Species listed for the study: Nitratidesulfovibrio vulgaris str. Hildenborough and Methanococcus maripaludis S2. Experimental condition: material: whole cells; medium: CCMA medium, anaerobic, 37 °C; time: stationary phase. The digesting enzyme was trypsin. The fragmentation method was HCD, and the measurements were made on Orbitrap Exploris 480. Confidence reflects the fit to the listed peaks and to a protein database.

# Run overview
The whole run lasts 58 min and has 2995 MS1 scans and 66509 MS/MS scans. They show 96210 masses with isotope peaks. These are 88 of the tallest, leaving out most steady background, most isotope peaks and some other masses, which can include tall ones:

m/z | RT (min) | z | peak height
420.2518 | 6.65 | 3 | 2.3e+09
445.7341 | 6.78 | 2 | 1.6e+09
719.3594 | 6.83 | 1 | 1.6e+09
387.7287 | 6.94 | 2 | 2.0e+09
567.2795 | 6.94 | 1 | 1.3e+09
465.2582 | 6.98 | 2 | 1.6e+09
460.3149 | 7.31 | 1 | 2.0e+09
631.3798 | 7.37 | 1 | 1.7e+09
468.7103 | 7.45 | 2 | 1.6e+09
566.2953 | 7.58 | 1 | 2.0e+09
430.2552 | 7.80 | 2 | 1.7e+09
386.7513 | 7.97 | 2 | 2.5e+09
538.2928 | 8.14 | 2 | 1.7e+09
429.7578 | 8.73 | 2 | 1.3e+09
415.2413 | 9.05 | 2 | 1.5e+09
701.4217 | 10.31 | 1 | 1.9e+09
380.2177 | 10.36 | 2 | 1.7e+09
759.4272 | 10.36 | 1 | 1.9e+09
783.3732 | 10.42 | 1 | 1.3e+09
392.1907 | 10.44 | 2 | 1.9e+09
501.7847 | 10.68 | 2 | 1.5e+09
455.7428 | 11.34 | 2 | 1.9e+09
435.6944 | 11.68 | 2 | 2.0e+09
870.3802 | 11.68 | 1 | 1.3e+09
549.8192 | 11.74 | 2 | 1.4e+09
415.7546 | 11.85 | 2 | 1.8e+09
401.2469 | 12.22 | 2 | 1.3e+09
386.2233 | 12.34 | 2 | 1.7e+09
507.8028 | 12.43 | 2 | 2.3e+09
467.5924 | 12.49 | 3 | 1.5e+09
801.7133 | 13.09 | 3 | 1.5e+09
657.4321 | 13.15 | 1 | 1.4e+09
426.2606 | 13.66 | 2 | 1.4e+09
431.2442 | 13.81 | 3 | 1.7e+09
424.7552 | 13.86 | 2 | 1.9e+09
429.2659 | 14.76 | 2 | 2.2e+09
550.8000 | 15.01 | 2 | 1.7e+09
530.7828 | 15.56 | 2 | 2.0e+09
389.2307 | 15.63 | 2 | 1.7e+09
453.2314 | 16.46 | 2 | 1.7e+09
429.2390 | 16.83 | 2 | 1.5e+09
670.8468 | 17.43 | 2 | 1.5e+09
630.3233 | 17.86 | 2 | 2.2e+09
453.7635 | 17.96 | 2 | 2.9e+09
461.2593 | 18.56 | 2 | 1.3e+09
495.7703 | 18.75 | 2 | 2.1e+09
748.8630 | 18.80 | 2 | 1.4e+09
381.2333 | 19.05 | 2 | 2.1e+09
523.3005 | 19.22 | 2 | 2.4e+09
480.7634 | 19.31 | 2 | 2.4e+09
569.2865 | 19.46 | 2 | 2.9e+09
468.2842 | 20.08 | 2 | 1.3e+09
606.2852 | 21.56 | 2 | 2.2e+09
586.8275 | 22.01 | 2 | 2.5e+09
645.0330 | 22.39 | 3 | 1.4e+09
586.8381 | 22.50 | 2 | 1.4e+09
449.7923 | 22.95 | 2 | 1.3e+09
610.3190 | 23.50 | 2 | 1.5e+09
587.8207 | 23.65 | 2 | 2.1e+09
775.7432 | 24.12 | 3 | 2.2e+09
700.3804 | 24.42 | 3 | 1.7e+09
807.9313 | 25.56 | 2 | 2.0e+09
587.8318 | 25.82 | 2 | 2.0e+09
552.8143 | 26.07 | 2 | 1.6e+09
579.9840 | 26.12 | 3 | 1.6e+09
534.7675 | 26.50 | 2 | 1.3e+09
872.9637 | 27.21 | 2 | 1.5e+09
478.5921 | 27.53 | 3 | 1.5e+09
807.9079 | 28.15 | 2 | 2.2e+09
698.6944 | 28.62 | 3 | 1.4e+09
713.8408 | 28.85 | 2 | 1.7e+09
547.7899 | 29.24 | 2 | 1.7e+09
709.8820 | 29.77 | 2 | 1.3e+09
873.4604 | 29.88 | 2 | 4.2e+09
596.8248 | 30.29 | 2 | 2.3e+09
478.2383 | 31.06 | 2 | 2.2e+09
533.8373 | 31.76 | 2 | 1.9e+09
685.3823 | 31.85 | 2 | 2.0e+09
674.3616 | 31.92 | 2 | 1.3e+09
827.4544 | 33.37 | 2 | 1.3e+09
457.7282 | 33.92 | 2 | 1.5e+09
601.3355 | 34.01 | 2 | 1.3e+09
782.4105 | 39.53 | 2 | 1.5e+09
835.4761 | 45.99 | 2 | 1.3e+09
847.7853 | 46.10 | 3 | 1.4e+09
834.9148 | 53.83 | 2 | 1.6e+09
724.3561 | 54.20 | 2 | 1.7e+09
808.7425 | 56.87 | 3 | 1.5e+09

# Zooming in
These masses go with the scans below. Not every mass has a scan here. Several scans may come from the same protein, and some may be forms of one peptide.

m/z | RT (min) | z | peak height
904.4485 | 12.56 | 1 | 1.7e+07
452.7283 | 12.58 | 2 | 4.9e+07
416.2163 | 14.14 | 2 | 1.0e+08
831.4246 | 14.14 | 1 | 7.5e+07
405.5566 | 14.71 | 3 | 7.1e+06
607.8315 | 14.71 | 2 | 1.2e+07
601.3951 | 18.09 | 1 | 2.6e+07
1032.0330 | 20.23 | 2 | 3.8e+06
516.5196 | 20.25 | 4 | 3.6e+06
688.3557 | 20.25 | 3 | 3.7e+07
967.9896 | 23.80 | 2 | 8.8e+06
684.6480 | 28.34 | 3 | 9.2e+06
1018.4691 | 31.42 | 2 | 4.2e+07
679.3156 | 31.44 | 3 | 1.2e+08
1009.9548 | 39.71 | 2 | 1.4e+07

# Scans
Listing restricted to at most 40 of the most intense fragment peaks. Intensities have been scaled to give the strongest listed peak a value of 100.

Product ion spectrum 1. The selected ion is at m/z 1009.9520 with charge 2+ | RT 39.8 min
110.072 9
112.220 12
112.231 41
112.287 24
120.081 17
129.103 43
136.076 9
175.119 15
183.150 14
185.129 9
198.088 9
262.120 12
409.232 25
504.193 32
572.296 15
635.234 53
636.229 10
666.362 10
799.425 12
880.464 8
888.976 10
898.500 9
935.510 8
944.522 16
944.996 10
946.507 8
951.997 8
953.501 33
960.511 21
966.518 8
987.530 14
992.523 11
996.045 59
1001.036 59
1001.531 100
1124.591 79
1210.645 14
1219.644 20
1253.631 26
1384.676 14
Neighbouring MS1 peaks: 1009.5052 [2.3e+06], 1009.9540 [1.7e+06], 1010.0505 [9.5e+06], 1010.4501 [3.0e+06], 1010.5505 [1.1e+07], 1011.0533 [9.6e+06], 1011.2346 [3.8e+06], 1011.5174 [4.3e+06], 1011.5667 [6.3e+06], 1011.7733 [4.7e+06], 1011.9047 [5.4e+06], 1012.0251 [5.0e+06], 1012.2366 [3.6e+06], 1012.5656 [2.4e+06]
First choice: [Gln->pyro-Glu]-QMFNMMEPEVQVYPHR (confidence 0.99)
Peak annotations:
1124.59	y(9)
635.23	b(5)
504.19	b(4)
1253.63	y(10)
409.23	y(3)
120.08	imm(F)
175.12	y(1)
572.30	y(4)
1384.68	y(11)
799.43	y(6)
110.07	imm(H)
136.08	imm(Y)
898.50	y(7)

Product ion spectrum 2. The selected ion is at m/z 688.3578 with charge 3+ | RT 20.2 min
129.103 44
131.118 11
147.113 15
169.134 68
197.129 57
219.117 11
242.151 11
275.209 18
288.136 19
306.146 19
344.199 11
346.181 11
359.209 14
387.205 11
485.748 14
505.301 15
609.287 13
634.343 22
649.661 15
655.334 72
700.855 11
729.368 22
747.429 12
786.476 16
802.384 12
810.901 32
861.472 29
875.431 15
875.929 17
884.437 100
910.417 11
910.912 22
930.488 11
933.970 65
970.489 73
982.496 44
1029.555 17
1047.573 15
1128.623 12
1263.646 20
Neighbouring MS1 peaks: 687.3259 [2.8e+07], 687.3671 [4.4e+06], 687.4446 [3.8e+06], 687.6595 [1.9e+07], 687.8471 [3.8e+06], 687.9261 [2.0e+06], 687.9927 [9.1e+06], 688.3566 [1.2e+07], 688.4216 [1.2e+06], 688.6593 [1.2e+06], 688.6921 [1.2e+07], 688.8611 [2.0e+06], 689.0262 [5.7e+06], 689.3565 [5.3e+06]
First choice: VPVFYGHSESVNIETEKK (confidence 0.99)
Peak annotations:
884.44	y(15)++
655.33	y(17)+++
169.13	a(2)
933.97	y(16)++
197.13	b(2)
982.50	y(17)++
129.10	y(1)-H2O
810.90	y(14)++
861.47	y(7)
634.34	y(5)
729.37	y(13)++
1263.65	y(11)
275.21	y(2)
875.93	y(15)-NH3++
1029.56	y(9)-H2O
1047.57	y(9)
875.43	y(15)-H2O++
147.11	y(1)
505.30	y(4)
747.43	y(6)
802.38	y(14)-NH3++
700.86	y(12)++
344.20	int. PVF

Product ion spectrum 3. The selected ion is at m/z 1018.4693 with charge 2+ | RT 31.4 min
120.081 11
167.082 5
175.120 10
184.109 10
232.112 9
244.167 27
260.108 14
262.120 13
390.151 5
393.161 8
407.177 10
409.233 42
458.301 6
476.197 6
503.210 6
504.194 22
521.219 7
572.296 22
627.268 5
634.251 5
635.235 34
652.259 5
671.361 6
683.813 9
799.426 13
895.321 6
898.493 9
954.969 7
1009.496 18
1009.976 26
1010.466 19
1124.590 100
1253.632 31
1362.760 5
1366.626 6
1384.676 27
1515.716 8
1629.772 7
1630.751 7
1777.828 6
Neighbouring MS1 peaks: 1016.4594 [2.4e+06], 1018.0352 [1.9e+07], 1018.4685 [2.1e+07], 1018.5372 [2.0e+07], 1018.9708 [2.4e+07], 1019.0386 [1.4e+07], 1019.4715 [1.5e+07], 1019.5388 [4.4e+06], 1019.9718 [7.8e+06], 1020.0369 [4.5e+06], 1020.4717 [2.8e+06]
Relative to scan 1, the neutral mass is about 17.03 Da heavier. The peaks in common include scan 1's y(1), y(3), y(4), y(6), y(7), y(9), y(10) and y(11). Shifted by that mass: that scan's b(4) to 521.22, b(5) to 652.26.
First choice: QMFNMMEPEVQVYPHR (confidence 0.99)
Peak annotations:
1124.59	y(9)
409.23	y(3)
635.24	b(5)-NH3
1253.63	y(10)
1384.68	y(11)
572.30	y(4)
504.19	b(4)-NH3
260.11	b(2)
799.43	y(6)
262.12	int. FN
120.08	imm(F)
175.12	y(1)
407.18	b(3)
898.49	y(7)
232.11	a(2)
393.16	int. MFN
1515.72	y(12)
521.22	b(4)
1629.77	y(13)
895.32	b(7)-NH3
671.36	y(5)
503.21	b(4)-H2O
390.15	b(3)-NH3
652.26	b(5)
634.25	b(5)-H2O

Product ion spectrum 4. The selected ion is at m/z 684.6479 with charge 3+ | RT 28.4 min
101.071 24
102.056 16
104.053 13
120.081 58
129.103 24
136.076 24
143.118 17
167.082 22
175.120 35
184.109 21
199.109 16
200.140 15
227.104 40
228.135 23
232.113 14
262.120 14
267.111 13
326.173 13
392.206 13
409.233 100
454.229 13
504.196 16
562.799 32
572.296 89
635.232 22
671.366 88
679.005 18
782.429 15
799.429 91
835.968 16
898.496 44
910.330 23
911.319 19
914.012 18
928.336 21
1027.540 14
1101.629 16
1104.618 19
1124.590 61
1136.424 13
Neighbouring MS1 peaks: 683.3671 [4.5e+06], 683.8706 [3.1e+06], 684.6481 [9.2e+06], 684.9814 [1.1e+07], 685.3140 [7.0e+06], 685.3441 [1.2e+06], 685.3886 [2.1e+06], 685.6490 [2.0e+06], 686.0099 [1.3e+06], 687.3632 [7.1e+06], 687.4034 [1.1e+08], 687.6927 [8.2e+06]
Against scan 3, the neutral mass is about 16.00 Da heavier. The peaks in common include that scan's y(1), y(3), y(4), y(5), y(6), y(7) and y(9).
First choice: QMFNMM[Oxidation]EPEVQVYPHR (confidence 0.80); QMFNM[Oxidation]MEPEVQVYPHR (confidence 0.15)
Peak annotations (top candidate):
409.23	y(3)
799.43	y(6)
572.30	y(4)
671.37	y(5)
1124.59	y(9)
120.08	imm(F)
898.50	y(7)
227.10	int. EP
175.12	y(1)
562.80	y(9)++
136.08	imm(Y)
101.07	a(1)
910.33	b(7)-H2O
228.14	int. VQ
635.23	b(5)-NH3
928.34	b(7)
911.32	b(7)-NH3
102.06	imm(E)
199.11	int. EP-CO
504.20	b(4)-NH3
200.14	int. VQ-CO
232.11	a(2)
262.12	int. FN
1027.54	y(8)
326.17	int. PEV
392.21	y(3)-NH3
454.23	int. PEVQ
104.05	imm(M)
1136.42	b(9)-H2O

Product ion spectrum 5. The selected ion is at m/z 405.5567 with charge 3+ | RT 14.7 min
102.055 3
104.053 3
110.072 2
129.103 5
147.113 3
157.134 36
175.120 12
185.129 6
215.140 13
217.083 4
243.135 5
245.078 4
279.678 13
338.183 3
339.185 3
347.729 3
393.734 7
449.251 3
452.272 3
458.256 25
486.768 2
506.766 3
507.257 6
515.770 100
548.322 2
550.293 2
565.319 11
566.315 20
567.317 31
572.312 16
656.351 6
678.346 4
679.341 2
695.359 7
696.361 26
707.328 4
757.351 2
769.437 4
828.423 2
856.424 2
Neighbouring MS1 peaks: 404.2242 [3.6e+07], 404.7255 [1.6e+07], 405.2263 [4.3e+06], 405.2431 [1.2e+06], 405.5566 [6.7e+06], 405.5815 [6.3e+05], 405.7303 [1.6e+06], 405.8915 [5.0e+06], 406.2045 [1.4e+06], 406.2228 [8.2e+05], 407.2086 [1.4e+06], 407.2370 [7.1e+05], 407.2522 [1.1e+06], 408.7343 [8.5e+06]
First choice: AIDELDRQVR (confidence 0.98)
Peak annotations:
515.77	y(8)++
157.13	a(2)
458.26	y(7)++
572.31	y(9)++
215.14	int. EL-CO
279.68	y(4)++
175.12	y(1)
393.73	y(6)++
507.26	y(8)-NH3++
656.35	y(5)-NH3
185.13	b(2)
243.14	int. EL
769.44	y(6)-NH3
245.08	int. DE
217.08	int. DE-CO
449.25	y(7)-H2O++
506.77	y(8)-H2O++
102.06	imm(E)

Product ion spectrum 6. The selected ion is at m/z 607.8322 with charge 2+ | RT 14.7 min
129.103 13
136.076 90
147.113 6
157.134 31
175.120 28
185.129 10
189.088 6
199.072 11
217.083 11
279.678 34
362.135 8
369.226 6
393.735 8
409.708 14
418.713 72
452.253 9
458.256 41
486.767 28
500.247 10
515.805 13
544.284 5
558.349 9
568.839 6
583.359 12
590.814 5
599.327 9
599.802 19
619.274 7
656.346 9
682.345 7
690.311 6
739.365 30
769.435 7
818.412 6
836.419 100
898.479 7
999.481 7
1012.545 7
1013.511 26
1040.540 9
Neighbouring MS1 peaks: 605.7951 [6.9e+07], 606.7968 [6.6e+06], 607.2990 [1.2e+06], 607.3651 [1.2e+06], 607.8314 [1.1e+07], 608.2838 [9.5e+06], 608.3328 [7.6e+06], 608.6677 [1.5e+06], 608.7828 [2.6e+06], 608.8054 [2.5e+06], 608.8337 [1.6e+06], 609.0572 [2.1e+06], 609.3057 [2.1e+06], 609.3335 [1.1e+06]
The same neutral mass as scan 5, at another charge and at about the same time. The peaks in common include scan 5's b(2), y(1), y(6)++ and y(7)++.
First choice: AIDELDRQVR (confidence 0.99)
Peak annotations:
458.26	y(7)++
157.13	a(2)
175.12	y(1)
1013.51	y(8)-NH3
185.13	b(2)
558.35	y(4)
1040.54	b(9)
656.35	y(5)-NH3
393.74	y(6)++
769.44	y(6)-NH3
898.48	y(7)-NH3
1012.55	a(9)
Another precursor seems to contribute: ESYPGTEYAAK (2+), giving y(1) 147.11, b(2) 217.08, y(4) 452.25, y(6) 682.35, y(7) 739.37, y(8) 836.42, y(9) 999.48

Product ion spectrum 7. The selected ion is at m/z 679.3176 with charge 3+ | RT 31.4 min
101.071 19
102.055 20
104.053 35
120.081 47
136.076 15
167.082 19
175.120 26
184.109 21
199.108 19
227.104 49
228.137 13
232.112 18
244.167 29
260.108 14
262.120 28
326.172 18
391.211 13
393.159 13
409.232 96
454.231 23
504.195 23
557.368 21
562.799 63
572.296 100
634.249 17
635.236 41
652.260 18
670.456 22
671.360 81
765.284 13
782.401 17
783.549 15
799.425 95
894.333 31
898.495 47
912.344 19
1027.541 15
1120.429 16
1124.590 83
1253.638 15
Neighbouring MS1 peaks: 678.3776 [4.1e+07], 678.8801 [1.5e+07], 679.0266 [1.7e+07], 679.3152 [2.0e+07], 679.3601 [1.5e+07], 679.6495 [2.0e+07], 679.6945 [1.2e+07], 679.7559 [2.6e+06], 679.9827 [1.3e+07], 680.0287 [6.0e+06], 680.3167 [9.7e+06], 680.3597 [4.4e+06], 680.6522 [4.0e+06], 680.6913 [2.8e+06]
Same neutral mass as scan 3, in a different charge state and at about the same time. Recurring here: scan 3's y(1), y(3), y(4), y(5), y(6), y(7), y(9) and y(10).
First choice: QMFNMMEPEVQVYPHR (confidence 0.99)
Peak annotations:
572.30	y(4)
409.23	y(3)
799.43	y(6)
1124.59	y(9)
671.36	y(5)
562.80	y(9)++
227.10	int. EP
120.08	imm(F)
898.50	y(7)
635.24	b(5)-NH3
104.05	imm(M)
894.33	b(7)-H2O
262.12	int. FN
175.12	y(1)
504.20	b(4)-NH3
454.23	int. PEVQ
102.06	imm(E)
912.34	b(7)
199.11	int. EP-CO
101.07	a(1)
232.11	a(2)
652.26	b(5)
326.17	int. PEV
634.25	b(5)-H2O
782.40	y(6)-NH3
1120.43	b(9)-H2O
136.08	imm(Y)
1253.64	y(10)
1027.54	y(8)
260.11	b(2)
393.16	int. MFN
228.14	int. VQ

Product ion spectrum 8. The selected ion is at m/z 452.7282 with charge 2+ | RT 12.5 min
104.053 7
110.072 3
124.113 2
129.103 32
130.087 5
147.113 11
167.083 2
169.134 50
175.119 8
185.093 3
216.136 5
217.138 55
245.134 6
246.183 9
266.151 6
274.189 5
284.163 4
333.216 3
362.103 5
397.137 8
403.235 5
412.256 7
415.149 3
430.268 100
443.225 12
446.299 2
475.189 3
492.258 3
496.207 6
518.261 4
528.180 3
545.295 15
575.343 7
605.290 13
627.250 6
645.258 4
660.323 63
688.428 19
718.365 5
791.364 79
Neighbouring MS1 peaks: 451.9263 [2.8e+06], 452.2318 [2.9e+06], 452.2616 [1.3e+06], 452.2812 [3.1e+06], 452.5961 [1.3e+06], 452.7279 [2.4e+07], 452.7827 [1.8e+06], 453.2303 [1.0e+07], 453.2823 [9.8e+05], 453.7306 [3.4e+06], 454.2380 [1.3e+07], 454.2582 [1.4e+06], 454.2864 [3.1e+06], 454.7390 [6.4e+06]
First choice: IMDDPSVK (confidence 0.99)
Peak annotations:
430.27	y(4)
791.36	y(7)
660.32	y(6)
217.14	a(2)
129.10	y(1)-H2O
545.30	y(5)
147.11	y(1)
246.18	y(2)
412.26	y(4)-H2O
104.05	imm(M)
245.13	b(2)
266.15	int. PSV-H2O
362.10	int. MDD
130.09	y(1)-NH3
284.16	int. PSV
185.09	int. PS
475.19	b(4)
415.15	int. DDPS
333.22	y(3)
167.08	int. PS-H2O

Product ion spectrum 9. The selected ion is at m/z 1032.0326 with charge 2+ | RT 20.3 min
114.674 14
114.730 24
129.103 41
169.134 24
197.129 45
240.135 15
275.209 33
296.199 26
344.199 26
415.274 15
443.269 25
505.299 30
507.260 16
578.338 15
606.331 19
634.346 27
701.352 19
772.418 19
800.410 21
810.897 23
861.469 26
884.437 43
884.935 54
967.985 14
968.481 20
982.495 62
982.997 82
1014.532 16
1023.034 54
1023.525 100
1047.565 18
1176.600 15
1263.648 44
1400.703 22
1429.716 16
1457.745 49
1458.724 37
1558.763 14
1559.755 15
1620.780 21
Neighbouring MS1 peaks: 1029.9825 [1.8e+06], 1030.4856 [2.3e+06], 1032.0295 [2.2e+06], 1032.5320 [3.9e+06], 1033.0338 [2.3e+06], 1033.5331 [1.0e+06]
The same neutral mass as scan 2, at another charge and at about the same time. Recurring here: that scan's y(4), y(5), y(7), y(9), y(11), y(14)++, y(15)++ and y(17)++.
First choice: VPVFYGHSESVNIETEKK (confidence 0.99)
Peak annotations:
1023.53	precursor-NH3++
983.00	y(17)++ M+1
982.50	y(17)++
1023.03	precursor-H2O++
884.94	y(15)++ M+1
1457.75	y(13)
197.13	b(2)
1263.65	y(11)
884.44	y(15)++
129.10	y(1)-H2O
275.21	y(2)
505.30	y(4)
634.35	y(5)
296.20	b(3)
344.20	int. PVF
861.47	y(7)
443.27	b(4)
169.13	a(2)
810.90	y(14)++
1400.70	y(12)
1620.78	y(14)
800.41	b(7)
772.42	a(7)
606.33	b(5)
1047.57	y(9)
1429.72	b(13)
507.26	int. PVFY
578.34	a(5)
1559.76	b(14) M+1
1176.60	y(10)
415.27	a(4)
1558.76	b(14)

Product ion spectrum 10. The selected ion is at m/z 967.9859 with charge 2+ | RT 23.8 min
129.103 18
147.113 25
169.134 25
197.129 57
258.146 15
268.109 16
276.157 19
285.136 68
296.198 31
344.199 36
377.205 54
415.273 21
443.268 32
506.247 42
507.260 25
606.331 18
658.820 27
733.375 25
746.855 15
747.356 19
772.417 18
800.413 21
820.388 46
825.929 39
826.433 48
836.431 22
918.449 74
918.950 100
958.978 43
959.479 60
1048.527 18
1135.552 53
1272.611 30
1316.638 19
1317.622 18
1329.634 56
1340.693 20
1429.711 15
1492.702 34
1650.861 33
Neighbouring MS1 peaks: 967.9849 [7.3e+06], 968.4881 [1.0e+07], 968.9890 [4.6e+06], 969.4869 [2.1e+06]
Relative to scan 9, the neutral mass is about 128.09 Da lighter. Recurring here: scan 9's b(2), b(3), b(4), b(5), b(7) and b(13). Shifted by that mass: that scan's y(2) to 147.11 (y(1) here), y(4) to 377.21 (y(3) here), y(5) to 506.25 (y(4) here), y(7) to 733.38 (y(6) here), y(10) to 1048.53 (y(9) here).
First choice: VPVFYGHSESVNIETEK (confidence 0.99)
Peak annotations:
918.95	y(16)++ M+1
918.45	y(16)++
959.48	precursor-NH3++
197.13	b(2)
1329.63	y(12)
377.21	y(3)
1135.55	y(10)
820.39	y(14)++
958.98	precursor-H2O++
506.25	y(4)
344.20	int. PVF
1492.70	y(13)
443.27	b(4)
296.20	b(3)
1272.61	y(11)
658.82	b(12)++
147.11	y(1)
733.38	y(6)
507.26	int. PVFY
169.13	a(2)
415.27	a(4)
800.41	b(7)
1316.64	b(12)
276.16	y(2)
747.36	y(13)++ M+1
772.42	a(7)
129.10	y(1)-H2O
1048.53	y(9)
606.33	b(5)
258.15	y(2)-H2O
746.86	y(13)++
1429.71	b(13)

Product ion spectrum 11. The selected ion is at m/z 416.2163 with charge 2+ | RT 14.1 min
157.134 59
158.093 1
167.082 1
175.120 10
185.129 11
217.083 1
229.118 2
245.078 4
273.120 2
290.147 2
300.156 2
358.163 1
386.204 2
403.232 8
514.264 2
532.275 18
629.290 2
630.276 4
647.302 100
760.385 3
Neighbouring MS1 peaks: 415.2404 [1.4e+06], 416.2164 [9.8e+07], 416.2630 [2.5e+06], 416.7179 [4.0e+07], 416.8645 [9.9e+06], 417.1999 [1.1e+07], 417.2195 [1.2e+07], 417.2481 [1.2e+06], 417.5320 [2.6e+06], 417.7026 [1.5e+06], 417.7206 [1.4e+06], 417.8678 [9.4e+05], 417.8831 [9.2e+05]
First choice: AIDELDR (confidence 0.99)
Peak annotations:
647.30	y(5)
157.13	a(2)
532.28	y(4)
185.13	b(2)
175.12	y(1)
403.23	y(3)
245.08	int. DE
630.28	y(5)-NH3
760.39	y(6)
629.29	y(5)-H2O
514.26	y(4)-H2O
273.12	y(2)-NH3
229.12	int. ID
386.20	y(3)-NH3
290.15	y(2)
300.16	b(3)
158.09	y(1)-NH3
217.08	int. DE-CO
358.16	int. IDE

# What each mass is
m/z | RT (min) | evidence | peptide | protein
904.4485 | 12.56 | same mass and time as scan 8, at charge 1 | IMDDPSVK | asd
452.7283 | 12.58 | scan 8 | IMDDPSVK | asd
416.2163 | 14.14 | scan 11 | AIDELDR | asd
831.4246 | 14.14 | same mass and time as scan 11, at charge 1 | AIDELDR | asd
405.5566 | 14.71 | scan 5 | AIDELDRQVR | asd
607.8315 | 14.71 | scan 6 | AIDELDRQVR | asd
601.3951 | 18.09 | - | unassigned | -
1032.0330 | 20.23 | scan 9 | VPVFYGHSESVNIETEKK | asd
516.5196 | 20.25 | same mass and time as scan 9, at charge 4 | VPVFYGHSESVNIETEKK | asd
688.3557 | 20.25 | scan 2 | VPVFYGHSESVNIETEKK | asd
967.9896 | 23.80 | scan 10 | VPVFYGHSESVNIETEK | asd
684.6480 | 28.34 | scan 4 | QMFNMM[Oxidation]EPEVQVYPHR (site uncertain) | asd
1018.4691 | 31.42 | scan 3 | QMFNMMEPEVQVYPHR | asd
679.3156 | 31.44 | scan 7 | QMFNMMEPEVQVYPHR | asd
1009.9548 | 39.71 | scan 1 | [Gln->pyro-Glu]-QMFNMMEPEVQVYPHR | asd

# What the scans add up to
- Scans 1, 2, 3, 4, 5, 6, 7, 8, 9, 10 and 11: 6 peptides of Aspartate-semialdehyde dehydrogenase (asd, Q726Q8, Nitratidesulfovibrio vulgaris). These scans cover residues 167-192, 223-230 and 238-255 of its 349 residues.